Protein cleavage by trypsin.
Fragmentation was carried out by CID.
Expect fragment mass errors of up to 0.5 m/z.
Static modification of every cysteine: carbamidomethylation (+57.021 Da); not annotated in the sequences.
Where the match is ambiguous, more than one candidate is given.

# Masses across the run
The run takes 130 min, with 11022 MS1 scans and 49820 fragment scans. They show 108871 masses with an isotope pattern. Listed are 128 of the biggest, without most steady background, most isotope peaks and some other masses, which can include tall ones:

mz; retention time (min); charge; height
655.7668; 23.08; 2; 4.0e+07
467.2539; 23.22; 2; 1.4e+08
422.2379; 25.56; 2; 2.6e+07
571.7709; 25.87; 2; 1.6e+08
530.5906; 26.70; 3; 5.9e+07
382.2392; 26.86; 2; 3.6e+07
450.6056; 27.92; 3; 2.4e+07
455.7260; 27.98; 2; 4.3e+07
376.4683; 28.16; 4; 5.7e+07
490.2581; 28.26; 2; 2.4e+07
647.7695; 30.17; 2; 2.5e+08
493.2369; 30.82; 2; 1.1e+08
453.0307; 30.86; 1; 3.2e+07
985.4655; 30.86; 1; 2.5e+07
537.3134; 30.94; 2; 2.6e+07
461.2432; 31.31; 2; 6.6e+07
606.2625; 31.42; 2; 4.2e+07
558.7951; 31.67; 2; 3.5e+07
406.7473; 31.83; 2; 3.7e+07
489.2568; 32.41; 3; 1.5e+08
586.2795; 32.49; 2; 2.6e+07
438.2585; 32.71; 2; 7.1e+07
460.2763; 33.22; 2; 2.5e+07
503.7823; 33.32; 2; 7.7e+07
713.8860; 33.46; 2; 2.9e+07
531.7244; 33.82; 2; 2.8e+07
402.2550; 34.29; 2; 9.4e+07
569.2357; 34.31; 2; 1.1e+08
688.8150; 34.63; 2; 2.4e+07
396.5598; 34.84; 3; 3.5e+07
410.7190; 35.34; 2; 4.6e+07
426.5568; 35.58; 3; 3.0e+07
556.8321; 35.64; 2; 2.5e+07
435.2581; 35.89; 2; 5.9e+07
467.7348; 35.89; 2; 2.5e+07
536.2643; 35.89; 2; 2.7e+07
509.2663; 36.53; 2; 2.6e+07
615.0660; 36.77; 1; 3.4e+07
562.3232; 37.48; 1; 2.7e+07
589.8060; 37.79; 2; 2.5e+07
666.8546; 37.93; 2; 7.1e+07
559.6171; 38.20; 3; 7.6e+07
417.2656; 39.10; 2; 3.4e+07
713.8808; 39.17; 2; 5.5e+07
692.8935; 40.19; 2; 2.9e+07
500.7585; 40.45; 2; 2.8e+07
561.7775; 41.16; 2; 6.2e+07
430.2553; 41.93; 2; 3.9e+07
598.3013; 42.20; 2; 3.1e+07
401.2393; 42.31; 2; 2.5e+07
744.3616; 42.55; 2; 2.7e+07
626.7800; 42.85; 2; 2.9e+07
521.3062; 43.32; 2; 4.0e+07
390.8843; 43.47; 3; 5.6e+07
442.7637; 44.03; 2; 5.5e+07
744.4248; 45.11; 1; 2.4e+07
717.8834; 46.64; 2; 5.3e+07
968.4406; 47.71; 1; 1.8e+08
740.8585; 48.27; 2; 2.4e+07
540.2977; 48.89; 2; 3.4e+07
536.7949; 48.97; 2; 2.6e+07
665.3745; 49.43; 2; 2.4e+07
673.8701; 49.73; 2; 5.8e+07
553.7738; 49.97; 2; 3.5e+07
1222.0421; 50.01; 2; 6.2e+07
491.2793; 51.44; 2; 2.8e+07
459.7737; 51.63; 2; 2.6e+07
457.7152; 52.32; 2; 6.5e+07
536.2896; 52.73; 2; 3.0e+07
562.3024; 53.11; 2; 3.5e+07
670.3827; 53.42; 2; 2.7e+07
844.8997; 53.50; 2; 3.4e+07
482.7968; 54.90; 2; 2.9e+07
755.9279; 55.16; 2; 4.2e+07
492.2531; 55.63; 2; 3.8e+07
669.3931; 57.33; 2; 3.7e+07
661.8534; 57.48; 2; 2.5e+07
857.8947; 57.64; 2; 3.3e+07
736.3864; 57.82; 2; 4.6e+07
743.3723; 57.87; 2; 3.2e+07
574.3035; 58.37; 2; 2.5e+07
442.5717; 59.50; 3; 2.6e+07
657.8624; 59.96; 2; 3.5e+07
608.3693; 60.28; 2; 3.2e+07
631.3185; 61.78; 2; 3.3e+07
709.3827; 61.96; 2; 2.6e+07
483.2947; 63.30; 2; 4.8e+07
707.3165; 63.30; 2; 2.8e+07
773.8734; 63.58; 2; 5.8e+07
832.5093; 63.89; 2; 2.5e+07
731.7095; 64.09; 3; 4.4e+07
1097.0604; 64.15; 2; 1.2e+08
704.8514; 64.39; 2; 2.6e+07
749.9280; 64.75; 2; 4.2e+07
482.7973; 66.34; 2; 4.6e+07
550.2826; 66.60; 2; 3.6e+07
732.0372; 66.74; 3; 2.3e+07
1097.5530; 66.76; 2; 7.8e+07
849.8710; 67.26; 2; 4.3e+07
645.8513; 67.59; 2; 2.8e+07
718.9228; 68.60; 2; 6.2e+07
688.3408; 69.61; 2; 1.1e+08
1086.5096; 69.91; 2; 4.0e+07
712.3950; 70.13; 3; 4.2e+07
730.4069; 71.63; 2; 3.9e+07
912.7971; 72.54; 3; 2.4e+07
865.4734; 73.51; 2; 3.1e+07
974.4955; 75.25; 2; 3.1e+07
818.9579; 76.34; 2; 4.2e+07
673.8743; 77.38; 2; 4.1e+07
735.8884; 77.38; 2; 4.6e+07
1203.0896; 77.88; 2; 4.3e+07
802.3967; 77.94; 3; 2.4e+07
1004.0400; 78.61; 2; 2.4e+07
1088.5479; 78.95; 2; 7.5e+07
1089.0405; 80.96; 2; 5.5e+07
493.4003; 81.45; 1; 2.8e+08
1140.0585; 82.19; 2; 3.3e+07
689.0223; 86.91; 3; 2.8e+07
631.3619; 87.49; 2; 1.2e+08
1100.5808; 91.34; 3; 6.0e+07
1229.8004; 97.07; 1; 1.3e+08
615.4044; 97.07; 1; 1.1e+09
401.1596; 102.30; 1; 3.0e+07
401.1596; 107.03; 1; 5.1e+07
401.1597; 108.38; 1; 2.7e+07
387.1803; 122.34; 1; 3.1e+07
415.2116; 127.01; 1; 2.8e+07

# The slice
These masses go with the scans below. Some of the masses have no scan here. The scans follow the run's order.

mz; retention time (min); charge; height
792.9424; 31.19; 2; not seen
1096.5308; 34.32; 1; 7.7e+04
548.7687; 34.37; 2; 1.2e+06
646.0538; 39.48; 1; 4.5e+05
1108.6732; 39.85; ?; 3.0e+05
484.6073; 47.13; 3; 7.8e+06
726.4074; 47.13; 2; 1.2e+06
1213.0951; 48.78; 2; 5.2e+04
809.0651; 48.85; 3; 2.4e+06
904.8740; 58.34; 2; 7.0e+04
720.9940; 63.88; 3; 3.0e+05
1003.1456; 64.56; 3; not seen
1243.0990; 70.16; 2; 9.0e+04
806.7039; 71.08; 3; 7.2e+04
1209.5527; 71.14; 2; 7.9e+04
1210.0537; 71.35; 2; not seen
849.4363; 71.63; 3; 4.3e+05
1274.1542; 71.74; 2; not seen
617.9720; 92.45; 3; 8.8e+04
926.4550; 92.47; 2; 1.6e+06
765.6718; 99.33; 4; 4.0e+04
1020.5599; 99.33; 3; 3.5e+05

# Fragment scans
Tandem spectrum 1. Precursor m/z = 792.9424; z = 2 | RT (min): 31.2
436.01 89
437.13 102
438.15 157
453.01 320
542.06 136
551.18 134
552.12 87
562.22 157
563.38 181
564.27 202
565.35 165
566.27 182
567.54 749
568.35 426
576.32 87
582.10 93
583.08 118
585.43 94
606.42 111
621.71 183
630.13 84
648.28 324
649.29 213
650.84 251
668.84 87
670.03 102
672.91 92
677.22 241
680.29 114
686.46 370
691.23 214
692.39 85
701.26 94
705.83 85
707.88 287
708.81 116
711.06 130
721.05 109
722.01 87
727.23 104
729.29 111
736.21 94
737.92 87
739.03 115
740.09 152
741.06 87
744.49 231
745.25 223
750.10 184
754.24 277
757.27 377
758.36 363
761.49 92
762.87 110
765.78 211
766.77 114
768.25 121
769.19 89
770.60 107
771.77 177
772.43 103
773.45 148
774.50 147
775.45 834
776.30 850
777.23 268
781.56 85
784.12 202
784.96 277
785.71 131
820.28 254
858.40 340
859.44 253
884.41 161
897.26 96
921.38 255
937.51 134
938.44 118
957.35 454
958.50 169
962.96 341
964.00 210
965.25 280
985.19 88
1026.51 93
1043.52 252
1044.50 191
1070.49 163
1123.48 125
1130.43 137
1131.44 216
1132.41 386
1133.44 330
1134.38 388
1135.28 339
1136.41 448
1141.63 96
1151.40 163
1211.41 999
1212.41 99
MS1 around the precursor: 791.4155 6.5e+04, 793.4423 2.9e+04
Annotated peaks:
438.15	y3
551.18	y4
648.28	y5
761.49	y6
858.40	y7
1043.52	y9
542.06	b6
727.23	b8
937.51	b10
784.12	precursor-H2O^2
1044.50	y9 iso1
Peptide candidates:
1. AVAANDGKPLPLYQK, fairly confident, 90%

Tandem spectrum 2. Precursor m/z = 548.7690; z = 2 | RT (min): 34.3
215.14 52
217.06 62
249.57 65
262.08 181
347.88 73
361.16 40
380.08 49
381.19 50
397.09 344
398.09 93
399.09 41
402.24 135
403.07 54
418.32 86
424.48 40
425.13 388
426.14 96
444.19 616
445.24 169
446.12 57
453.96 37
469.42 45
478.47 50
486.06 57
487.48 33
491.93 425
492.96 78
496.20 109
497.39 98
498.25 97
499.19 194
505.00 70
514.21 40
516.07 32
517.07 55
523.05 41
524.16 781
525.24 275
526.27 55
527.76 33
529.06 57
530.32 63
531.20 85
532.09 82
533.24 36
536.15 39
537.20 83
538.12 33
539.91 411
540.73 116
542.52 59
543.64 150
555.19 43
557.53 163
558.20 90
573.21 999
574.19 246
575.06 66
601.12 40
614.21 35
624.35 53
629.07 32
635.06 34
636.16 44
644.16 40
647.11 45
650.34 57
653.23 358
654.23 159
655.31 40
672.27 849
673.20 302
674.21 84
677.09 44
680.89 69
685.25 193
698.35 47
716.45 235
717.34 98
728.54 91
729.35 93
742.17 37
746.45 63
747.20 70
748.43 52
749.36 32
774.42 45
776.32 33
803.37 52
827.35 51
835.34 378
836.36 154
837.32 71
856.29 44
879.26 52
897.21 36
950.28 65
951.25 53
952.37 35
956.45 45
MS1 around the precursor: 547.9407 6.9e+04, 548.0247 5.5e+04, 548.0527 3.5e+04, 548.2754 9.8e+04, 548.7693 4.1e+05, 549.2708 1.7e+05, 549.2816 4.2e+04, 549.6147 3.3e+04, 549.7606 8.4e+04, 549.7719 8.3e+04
Annotated peaks:
444.19	y4
573.21	y5
672.27	y6
835.34	y7
418.32	y7^2
491.93	y8^2
262.08	b3
425.13	b4
524.16	b5
653.23	b6
879.26	b8
950.28	b9
555.19	y5-H2O
397.09	a4
496.20	a5
539.91	precursor-H2O^2
445.24	y4 iso1
525.24	b5 iso1
574.19	y5 iso1
654.23	b6 iso1
673.20	y6 iso1
836.36	y7 iso1
Peptide candidates:
1. GGFYVEPEAK, confident, 99%

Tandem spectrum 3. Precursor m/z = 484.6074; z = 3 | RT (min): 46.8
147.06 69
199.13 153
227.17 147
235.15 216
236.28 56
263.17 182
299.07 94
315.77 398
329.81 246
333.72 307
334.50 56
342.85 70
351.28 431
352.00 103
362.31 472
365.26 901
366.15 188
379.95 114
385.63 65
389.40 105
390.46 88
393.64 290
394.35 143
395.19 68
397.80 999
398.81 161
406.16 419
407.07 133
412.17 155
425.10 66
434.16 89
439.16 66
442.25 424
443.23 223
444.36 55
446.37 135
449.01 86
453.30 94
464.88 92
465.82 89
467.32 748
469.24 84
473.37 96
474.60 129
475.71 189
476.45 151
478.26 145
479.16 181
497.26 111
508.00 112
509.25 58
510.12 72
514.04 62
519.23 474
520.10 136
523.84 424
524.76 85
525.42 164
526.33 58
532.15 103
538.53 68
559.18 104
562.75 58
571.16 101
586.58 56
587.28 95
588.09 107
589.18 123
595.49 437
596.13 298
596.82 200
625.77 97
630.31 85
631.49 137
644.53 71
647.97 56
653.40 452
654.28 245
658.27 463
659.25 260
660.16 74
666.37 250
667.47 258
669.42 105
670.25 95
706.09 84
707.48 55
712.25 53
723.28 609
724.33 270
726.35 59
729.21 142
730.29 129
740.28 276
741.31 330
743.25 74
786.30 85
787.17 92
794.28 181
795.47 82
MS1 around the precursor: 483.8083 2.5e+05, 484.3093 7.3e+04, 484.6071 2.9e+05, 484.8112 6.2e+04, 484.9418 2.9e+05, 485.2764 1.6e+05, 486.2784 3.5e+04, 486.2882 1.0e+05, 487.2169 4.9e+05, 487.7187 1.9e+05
Annotated peaks:
147.06	y1
406.16	y3
519.23	y4
666.37	y5
333.72	y5^2
723.28	y6
362.31	y6^2
794.28	y7
397.80	y7^2
595.49	y11^2
263.17	b2
559.18	b5
658.27	b6
329.81	b6^2
365.26	b7^2
786.30	b8
393.64	b8^2
467.32	b9^2
523.84	b10^2
653.40	b12^2
407.07	y3 iso1
520.10	y4 iso1
659.25	b6 iso1
724.33	y6 iso1
795.47	y7 iso1
Peptide candidates:
1. YVKPAVAGFLMQK, confident, 99%

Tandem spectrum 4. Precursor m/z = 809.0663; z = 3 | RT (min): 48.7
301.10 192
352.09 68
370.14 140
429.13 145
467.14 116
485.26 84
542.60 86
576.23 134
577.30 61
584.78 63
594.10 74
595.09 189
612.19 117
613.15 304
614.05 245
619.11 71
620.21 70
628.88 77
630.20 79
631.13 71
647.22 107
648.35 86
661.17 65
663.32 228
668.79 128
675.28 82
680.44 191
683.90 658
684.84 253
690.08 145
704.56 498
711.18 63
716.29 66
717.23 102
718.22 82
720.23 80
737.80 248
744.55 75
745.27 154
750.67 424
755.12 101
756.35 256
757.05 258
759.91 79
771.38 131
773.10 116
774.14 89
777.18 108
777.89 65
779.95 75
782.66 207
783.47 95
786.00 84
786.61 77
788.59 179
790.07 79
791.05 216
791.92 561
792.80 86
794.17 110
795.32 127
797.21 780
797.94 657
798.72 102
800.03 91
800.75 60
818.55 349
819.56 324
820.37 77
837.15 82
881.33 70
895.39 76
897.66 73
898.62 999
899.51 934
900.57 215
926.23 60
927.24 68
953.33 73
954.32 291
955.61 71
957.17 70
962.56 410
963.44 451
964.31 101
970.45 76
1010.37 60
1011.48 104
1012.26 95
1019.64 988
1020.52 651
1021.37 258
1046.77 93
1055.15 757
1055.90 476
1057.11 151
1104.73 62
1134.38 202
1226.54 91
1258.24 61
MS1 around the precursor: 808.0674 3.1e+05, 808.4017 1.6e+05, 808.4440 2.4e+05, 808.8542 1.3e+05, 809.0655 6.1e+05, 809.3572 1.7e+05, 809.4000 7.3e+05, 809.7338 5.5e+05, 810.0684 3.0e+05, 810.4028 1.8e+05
Annotated peaks:
301.10	y3
429.13	y4
576.23	y5
647.22	y6
895.39	y8
584.78	y11^2
613.15	y12^2
663.32	y13^2
818.55	y16^2
898.62	y17^2
962.56	y18^2
1019.64	y19^2
1055.15	y20^2
1134.38	y22^2
630.20	b7
370.14	b5-H2O
485.26	b6-NH3
612.19	b7-H2O
970.45	b10-H2O
577.30	y5 iso1
Peptide candidates:
1. GTGTANQCPTIVGGTDTFAFKPGK, confident, 99%

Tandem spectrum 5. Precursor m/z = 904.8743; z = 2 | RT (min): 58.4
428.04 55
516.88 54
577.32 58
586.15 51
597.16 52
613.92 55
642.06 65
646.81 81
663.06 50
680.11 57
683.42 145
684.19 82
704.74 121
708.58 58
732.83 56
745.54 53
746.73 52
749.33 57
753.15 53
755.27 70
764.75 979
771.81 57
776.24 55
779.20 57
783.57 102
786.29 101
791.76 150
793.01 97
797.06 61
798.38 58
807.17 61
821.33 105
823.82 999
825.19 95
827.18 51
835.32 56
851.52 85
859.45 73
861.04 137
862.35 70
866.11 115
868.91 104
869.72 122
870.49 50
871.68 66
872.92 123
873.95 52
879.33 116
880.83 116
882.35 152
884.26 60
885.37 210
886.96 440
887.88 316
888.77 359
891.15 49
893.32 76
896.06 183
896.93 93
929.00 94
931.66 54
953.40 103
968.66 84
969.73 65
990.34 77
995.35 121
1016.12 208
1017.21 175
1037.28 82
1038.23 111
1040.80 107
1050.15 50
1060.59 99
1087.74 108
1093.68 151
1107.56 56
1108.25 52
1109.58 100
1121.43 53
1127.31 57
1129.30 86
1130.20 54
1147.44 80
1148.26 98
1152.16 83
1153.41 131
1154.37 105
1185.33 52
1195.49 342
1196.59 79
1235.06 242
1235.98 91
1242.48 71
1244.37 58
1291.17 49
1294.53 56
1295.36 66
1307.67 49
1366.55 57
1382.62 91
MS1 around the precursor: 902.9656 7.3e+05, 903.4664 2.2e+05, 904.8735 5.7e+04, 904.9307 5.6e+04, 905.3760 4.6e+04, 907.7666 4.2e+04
Annotated peaks:
683.42	y5
1129.30	y9
1242.48	y10
783.57	y12^2
995.35	b8
776.24	b6-NH3
862.35	b7-H2O
896.06	precursor-H2O^2
1130.20	y9 iso1
Peptide candidates:
1. NEYCLLSDMCQGYR, fairly confident, 90%

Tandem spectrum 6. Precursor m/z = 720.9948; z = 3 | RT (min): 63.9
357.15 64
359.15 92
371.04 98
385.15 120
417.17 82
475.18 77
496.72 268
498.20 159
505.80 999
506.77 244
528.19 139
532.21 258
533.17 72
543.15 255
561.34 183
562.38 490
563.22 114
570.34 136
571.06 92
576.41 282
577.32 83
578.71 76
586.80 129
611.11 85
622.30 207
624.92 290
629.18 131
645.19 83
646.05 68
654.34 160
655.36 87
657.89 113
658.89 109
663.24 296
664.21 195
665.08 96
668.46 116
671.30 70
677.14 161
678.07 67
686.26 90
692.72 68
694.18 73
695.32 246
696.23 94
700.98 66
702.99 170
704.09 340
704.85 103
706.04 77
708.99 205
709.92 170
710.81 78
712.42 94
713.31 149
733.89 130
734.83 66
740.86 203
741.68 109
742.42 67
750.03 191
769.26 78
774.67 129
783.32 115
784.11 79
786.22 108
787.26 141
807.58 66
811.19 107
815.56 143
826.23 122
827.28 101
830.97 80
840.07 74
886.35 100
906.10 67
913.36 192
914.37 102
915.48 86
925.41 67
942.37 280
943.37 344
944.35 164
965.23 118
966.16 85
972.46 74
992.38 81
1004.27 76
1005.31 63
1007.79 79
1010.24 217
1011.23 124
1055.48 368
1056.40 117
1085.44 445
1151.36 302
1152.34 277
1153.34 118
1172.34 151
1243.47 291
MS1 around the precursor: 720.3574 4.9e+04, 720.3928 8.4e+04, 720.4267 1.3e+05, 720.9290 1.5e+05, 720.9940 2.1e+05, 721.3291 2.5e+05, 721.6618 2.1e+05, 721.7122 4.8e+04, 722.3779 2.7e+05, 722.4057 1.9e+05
Annotated peaks:
417.17	y4
532.21	y5
663.24	y6
826.23	y7
913.36	y8
505.80	y9^2
733.89	y13^2
783.32	y14^2
840.07	y15^2
695.32	b6
1004.27	b9
1151.36	b10
576.41	b10^2
624.92	b11^2
668.46	b12^2
750.03	b13^2
815.56	b14^2
972.46	b17^2
1007.79	b18^2
830.97	y15-H2O^2
533.17	y5 iso1
696.23	b6 iso1
914.37	y8 iso1
1152.34	b10 iso1
Peptide candidates:
1. GDYFLVGHDFPSYMDAQAK, confident, 99%

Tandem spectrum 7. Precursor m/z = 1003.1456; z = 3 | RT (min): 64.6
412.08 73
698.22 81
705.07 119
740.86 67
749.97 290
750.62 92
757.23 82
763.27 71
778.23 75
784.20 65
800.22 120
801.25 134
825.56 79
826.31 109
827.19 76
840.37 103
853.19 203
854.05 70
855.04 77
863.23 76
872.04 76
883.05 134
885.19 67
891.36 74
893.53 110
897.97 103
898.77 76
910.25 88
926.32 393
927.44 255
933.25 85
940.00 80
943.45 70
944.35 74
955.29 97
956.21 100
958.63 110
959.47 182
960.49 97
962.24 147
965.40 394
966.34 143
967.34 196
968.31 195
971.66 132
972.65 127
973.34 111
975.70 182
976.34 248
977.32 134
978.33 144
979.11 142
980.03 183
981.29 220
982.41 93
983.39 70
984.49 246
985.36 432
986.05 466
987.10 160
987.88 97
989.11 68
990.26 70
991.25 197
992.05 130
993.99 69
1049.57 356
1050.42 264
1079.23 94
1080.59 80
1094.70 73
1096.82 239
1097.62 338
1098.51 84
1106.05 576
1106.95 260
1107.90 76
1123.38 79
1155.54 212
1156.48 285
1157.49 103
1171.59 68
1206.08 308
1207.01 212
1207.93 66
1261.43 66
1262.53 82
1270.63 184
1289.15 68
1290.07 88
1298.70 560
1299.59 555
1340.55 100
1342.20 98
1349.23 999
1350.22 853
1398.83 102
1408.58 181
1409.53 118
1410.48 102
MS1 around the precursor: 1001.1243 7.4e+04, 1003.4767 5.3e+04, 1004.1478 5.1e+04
Annotated peaks:
840.37	y14^2
897.97	y15^2
926.32	y16^2
1049.57	y18^2
1106.05	y19^2
1155.54	y20^2
1206.08	y21^2
1298.70	y23^2
1349.23	y24^2
1398.83	y25^2
965.40	y26^3
412.08	b4
698.22	b7
1156.48	b11
893.53	b9-NH3
1157.49	b11 iso1
Peptide candidates:
1. NPVTGQTVLFVGDLSYADNYPNHDNTR, confident, 99%

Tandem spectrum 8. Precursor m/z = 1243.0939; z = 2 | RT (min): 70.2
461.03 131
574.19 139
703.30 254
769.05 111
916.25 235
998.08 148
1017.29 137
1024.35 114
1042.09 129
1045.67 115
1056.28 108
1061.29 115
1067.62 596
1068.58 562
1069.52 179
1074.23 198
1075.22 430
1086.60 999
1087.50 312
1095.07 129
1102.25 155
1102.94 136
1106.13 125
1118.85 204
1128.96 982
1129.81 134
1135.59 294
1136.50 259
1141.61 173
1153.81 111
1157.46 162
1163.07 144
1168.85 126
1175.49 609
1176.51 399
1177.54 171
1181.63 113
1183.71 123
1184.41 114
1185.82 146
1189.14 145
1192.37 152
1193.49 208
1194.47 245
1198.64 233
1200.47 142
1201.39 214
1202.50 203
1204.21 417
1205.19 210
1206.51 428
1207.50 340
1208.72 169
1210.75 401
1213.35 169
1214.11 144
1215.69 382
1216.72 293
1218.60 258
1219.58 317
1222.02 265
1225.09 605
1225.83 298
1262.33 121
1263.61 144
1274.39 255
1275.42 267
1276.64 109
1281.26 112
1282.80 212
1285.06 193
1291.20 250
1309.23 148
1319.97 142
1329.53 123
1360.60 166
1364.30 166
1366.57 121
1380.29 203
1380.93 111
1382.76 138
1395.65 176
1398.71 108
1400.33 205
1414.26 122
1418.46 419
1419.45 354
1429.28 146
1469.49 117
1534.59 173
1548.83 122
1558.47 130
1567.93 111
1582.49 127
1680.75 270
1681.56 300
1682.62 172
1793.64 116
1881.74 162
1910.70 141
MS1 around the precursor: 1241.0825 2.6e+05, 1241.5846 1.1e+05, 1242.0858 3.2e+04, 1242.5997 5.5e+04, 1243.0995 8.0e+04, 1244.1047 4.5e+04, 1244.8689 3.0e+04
Annotated peaks:
461.03	y4
574.19	y5
703.30	y6
916.25	y8
1017.29	y9
1175.49	y11
1418.46	y14
1680.75	y16
1793.64	y17
1128.96	y22^2
1067.62	b10
1157.46	y11-H2O
1193.49	b12-H2O
1176.51	y11 iso1
1419.45	y14 iso1
1681.56	y16 iso1
Peptide candidates:
1. EVGGDFSIFDGSVTGTNVELQEGK, confident, 99%

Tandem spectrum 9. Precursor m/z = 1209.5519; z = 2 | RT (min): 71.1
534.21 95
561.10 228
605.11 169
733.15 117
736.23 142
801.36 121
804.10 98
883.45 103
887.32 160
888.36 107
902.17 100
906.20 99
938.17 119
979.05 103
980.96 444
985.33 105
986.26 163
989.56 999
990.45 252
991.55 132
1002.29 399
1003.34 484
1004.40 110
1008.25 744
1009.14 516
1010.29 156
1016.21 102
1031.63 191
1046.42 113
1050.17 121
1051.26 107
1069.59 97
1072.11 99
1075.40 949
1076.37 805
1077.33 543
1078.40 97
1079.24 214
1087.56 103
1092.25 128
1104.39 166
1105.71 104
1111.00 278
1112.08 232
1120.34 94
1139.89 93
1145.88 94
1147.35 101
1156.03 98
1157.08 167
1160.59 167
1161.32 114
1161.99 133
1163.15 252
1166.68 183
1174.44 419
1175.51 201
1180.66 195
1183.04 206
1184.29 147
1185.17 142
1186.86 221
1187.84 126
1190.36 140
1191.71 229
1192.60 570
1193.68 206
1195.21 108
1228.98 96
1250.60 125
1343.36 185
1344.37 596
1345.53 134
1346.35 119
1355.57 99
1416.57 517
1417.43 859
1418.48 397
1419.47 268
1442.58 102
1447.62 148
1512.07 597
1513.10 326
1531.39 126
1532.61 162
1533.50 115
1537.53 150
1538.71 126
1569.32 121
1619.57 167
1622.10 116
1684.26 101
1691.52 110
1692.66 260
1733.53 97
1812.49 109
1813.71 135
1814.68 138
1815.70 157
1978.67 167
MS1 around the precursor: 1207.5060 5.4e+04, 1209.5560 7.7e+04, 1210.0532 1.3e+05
Annotated peaks:
534.21	y4
605.11	y5
736.23	y6
1075.40	y9
1190.36	y10
1416.57	y12
1531.39	y13
1046.42	y18^2
887.32	b9
1002.29	b10
1343.36	b13
1813.71	b17
985.33	b10-NH3
888.36	b9 iso1
1076.37	y9 iso1
1814.68	b17 iso1
Peptide candidates:
1. VVAGDPFNSDPEDPELMAMEVR, fairly confident, 90%

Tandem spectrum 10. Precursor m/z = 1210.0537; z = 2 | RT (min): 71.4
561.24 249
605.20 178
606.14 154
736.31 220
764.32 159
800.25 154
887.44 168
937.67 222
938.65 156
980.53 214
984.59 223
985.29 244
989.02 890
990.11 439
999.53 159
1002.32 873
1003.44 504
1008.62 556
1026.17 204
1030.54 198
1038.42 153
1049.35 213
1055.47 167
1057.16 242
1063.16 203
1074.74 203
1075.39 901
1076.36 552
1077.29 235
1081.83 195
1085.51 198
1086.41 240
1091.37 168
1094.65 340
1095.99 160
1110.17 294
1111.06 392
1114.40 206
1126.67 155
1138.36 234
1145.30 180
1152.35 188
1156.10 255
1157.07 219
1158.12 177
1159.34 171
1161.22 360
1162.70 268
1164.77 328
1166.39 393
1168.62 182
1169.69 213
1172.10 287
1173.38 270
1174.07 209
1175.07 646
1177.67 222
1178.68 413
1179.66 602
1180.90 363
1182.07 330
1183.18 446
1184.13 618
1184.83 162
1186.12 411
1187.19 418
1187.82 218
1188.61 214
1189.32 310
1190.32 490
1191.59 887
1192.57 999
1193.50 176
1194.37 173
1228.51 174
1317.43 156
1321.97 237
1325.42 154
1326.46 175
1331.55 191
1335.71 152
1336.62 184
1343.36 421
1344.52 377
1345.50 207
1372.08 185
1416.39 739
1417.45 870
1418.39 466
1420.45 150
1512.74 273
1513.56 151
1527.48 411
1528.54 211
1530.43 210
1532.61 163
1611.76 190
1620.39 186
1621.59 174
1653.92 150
Annotated peaks:
605.20	y5
736.31	y6
1075.39	y9
1190.32	y10
1416.39	y12
989.02	y17^2
1074.74	y19^2
800.25	b8
1002.32	b10
1228.51	b12
1343.36	b13
1173.38	y10-NH3
985.29	b10-NH3
1325.42	b13-H2O
1003.44	b10 iso1
1076.36	y9 iso1
1344.52	b13 iso1
Peptide candidates:
1. VVAGDPFNSDPEDPELMAMEVR as its M+1 isotope, fairly confident, 90%

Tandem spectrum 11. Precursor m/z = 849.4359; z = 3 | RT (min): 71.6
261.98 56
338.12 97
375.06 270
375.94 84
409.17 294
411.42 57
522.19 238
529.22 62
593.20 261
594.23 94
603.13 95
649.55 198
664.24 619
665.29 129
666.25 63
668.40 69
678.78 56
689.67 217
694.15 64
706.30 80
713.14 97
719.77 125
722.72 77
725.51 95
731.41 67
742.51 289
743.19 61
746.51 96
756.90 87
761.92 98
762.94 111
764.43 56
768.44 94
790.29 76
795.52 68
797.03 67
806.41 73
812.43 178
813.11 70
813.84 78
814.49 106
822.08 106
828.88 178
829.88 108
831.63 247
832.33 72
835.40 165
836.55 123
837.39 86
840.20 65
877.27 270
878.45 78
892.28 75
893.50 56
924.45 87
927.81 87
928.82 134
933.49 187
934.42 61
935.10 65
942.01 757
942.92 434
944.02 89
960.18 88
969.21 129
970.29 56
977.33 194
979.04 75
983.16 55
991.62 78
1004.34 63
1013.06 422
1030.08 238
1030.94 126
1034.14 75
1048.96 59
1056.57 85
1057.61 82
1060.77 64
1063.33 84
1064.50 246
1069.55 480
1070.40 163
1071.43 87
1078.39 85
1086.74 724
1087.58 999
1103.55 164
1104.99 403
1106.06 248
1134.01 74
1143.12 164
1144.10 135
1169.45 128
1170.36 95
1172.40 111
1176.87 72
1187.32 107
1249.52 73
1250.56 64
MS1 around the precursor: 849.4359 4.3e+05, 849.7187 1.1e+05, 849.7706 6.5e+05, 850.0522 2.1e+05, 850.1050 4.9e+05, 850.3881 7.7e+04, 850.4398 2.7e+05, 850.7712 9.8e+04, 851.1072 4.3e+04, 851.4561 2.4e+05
Annotated peaks:
338.12	y2
409.17	y3
522.19	y4
593.20	y5
664.24	y6
877.27	y8
1063.33	y9
1249.52	y11
795.52	y14^2
927.81	y16^2
1086.74	y19^2
1143.12	y20^2
261.98	b2
375.06	b3
529.22	b5
1169.45	b10
649.55	b11^2
742.51	b13^2
835.40	b14^2
892.28	b15^2
942.01	b16^2
977.33	b17^2
1013.06	b18^2
1069.55	b19^2
1104.99	b20^2
1134.01	y20-H2O^2
375.94	b3 iso1
594.23	y5 iso1
665.29	y6 iso1
878.45	y8 iso1
1170.36	b10 iso1
1250.56	y11 iso1
Peptide candidates:
1. NFLPGYHQVIQGEWNVAAIAYR, confident, 99%

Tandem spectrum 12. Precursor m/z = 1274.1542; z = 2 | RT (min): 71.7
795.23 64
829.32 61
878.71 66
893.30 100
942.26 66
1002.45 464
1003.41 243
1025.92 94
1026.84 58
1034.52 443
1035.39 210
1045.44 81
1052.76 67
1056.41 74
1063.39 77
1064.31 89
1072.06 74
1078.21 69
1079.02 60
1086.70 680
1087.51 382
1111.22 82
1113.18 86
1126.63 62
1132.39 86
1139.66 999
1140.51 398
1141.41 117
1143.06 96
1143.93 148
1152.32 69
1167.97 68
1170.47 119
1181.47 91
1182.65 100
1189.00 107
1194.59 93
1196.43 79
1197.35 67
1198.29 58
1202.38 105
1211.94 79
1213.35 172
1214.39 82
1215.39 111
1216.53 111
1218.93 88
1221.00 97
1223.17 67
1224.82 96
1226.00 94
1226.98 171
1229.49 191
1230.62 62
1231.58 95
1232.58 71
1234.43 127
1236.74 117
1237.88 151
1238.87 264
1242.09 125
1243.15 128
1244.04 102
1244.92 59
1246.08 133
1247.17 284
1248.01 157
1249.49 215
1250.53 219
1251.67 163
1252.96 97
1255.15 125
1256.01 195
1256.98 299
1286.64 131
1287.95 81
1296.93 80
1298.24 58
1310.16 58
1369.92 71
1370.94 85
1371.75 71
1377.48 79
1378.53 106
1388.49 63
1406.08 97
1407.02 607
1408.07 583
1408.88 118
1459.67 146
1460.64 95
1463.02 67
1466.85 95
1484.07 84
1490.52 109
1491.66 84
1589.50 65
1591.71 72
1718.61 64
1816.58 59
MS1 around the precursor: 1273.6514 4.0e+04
Annotated peaks:
1063.39	y9
1249.49	y11
1086.70	y19^2
1143.06	y20^2
829.32	b7
1056.41	b9
1231.58	y11-H2O
Peptide candidates:
1. NFLPGYHQVIQGEWNVAAIAYR as its M+1 isotope, tentative, 60%
2. other, tentative, 40%

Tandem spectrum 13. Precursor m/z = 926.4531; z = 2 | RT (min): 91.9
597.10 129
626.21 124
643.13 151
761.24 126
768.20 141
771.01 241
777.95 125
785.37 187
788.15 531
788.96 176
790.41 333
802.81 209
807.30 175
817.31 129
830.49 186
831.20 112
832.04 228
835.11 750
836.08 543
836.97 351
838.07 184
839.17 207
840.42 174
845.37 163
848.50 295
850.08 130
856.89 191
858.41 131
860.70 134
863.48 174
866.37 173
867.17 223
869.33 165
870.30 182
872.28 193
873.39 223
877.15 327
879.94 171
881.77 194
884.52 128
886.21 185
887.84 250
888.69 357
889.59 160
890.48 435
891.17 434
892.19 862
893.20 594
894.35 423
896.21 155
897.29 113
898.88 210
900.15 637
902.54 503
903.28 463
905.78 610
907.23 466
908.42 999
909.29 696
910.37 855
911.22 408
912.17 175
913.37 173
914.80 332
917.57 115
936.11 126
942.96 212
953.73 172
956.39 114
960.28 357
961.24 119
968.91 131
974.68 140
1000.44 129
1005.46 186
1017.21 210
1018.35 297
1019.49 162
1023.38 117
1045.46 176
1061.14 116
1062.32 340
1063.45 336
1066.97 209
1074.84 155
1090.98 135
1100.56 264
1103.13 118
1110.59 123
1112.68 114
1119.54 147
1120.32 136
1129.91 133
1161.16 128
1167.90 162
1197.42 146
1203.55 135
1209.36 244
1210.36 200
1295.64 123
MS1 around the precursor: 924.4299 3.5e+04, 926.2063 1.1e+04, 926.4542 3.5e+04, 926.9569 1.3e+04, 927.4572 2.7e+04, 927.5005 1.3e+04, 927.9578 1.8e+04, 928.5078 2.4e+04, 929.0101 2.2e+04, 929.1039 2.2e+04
Annotated peaks:
835.11	y7
892.19	y8
1005.46	y9
1062.32	y10
643.13	b6
960.28	b9
1017.21	b10
1209.36	y11 or b12-H2O
893.20	y8 iso1
961.24	b9 iso1
Peptide candidates:
1. N(deam)GVEEIFGLGPLSDFEK, tentative, 40%
2. other, tentative, 60%

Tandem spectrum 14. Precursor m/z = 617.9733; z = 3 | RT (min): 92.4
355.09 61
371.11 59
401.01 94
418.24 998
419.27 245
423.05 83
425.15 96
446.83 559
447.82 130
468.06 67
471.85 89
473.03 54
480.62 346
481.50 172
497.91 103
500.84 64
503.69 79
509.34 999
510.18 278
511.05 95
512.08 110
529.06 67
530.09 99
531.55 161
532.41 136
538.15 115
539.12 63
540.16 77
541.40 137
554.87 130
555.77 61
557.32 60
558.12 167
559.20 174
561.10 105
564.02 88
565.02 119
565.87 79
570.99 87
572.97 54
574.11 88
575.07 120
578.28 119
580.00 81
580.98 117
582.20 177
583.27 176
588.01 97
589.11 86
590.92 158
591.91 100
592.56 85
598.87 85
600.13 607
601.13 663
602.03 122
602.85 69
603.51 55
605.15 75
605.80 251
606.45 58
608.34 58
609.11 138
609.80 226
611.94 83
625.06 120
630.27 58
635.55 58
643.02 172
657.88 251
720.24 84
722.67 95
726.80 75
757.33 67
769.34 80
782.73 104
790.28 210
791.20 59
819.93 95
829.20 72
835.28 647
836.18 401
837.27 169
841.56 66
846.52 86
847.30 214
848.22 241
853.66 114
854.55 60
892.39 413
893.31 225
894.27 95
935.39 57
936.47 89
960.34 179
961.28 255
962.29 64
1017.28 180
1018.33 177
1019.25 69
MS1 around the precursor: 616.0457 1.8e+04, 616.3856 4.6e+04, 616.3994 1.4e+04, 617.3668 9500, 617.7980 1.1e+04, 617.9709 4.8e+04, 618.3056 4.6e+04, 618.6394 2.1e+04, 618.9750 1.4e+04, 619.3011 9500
Annotated peaks:
423.05	y3
538.15	y4
835.28	y7
418.24	y7^2
892.39	y8
446.83	y8^2
401.01	b4
530.09	b5
790.28	b7
847.30	b8
960.34	b9
480.62	b9^2
509.34	b10^2
657.88	b13^2
720.24	y6-H2O
512.08	b5-H2O
791.20	b7 iso1
836.18	y7 iso1
893.31	y8 iso1
Peptide candidates:
1. N(deam)GVEEIFGLGPLSDFEK, fairly confident, 90%

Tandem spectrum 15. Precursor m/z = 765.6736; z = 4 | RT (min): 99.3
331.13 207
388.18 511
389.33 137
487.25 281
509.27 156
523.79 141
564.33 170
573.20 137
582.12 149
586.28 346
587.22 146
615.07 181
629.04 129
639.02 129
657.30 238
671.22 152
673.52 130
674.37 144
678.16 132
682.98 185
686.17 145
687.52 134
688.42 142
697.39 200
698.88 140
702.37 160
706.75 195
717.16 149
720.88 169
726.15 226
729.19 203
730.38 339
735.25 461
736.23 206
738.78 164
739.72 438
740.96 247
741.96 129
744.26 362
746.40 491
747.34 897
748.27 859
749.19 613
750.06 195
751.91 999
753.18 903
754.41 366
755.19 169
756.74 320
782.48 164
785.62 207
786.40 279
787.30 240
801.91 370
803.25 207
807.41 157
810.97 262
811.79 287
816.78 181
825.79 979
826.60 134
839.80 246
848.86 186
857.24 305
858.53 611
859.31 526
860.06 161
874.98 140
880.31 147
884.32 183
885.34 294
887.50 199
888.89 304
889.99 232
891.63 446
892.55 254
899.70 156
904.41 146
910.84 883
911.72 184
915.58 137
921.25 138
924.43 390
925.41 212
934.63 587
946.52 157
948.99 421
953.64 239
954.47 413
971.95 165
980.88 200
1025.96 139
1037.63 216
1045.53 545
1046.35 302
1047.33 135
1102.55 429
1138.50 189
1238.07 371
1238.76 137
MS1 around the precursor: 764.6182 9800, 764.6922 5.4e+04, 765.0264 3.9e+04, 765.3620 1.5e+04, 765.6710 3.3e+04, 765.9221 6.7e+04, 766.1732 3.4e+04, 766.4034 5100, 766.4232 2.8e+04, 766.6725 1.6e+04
Annotated peaks:
331.13	y3
388.18	y4
487.25	y5
586.28	y6
657.30	y7
786.40	y8
857.24	y9
884.32	y18^2
948.99	y19^2
746.40	b15^2
810.97	b16^2
888.89	b18^2
924.43	b19^2
980.88	b20^2
1045.53	b21^2
1102.55	b22^2
1238.07	b25^2
730.38	b7-H2O
389.33	y4 iso1
587.22	y6 iso1
Peptide candidates:
1. VTVTPHLGASTVEAQEGVAIEIAEAVVGALK, confident, 99%

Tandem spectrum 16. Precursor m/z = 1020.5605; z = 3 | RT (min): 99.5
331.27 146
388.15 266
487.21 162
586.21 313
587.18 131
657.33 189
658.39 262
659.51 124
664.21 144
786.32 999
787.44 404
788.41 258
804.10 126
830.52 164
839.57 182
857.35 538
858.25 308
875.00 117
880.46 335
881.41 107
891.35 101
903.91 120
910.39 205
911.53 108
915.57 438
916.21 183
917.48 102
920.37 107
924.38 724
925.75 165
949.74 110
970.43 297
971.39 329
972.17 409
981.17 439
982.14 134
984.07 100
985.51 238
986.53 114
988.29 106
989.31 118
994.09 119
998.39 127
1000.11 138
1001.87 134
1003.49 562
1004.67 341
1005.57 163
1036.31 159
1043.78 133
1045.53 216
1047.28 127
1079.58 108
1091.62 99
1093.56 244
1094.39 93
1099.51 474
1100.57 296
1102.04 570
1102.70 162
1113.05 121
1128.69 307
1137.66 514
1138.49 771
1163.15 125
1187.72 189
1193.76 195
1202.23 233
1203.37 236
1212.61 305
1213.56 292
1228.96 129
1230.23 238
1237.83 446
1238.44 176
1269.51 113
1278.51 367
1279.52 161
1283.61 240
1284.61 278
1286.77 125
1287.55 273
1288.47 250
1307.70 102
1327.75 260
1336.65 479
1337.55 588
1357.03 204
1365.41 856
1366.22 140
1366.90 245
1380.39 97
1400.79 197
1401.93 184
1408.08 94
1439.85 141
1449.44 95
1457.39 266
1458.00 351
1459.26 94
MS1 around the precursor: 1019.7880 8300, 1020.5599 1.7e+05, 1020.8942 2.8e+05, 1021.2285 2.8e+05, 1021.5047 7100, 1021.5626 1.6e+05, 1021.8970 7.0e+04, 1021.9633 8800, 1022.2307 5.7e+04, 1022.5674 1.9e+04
The same neutral mass as scan 15, in a different charge state and at about the same time. Recurring here: scan 15's b21^2, b25^2, y4, y5, y6, y7, y8 and y9.
Annotated peaks:
388.15	y4
487.21	y5
586.21	y6
657.33	y7
786.32	y8
857.35	y9
970.43	y10
1099.51	y11
1212.61	y12
1283.61	y13
1439.85	y15
998.39	y20^2
839.57	b17^2
924.38	b19^2
981.17	b20^2
1045.53	b21^2
1102.04	b22^2
1137.66	b23^2
1202.23	b24^2
1237.83	b25^2
1287.55	b26^2
1336.65	b27^2
1365.41	b28^2
1400.79	b29^2
1457.39	b30^2
1327.75	b27-H2O^2
587.18	y6 iso1
787.44	y8 iso1
858.25	y9 iso1
1100.57	y11 iso1
1213.56	y12 iso1
Peptide candidates:
1. VTVTPHLGASTVEAQEGVAIEIAEAVVGALK, confident, 99%

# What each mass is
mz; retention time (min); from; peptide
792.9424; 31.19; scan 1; AVAANDGKPLPLYQK
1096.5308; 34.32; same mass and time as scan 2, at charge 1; GGFYVEPEAK
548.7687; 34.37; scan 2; GGFYVEPEAK
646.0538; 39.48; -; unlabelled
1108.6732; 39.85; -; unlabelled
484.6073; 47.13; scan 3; YVKPAVAGFLMQK
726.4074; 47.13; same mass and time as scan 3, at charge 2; YVKPAVAGFLMQK
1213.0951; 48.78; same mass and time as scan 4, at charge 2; GTGTANQCPTIVGGTDTFAFKPGK
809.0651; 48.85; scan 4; GTGTANQCPTIVGGTDTFAFKPGK
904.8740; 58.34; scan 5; NEYCLLSDMCQGYR
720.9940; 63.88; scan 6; GDYFLVGHDFPSYMDAQAK
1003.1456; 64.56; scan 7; NPVTGQTVLFVGDLSYADNYPNHDNTR
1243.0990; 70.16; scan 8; EVGGDFSIFDGSVTGTNVELQEGK
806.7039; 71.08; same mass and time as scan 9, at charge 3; VVAGDPFNSDPEDPELMAMEVR
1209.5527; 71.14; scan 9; VVAGDPFNSDPEDPELMAMEVR
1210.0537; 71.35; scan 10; VVAGDPFNSDPEDPELMAMEVR as its M+1 isotope
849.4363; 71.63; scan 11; NFLPGYHQVIQGEWNVAAIAYR
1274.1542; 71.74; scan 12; NFLPGYHQVIQGEWNVAAIAYR as its M+1 isotope (uncertain)
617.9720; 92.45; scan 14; N(deam)GVEEIFGLGPLSDFEK
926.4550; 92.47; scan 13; N(deam)GVEEIFGLGPLSDFEK (only a guess)
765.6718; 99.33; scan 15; VTVTPHLGASTVEAQEGVAIEIAEAVVGALK
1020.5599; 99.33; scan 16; VTVTPHLGASTVEAQEGVAIEIAEAVVGALK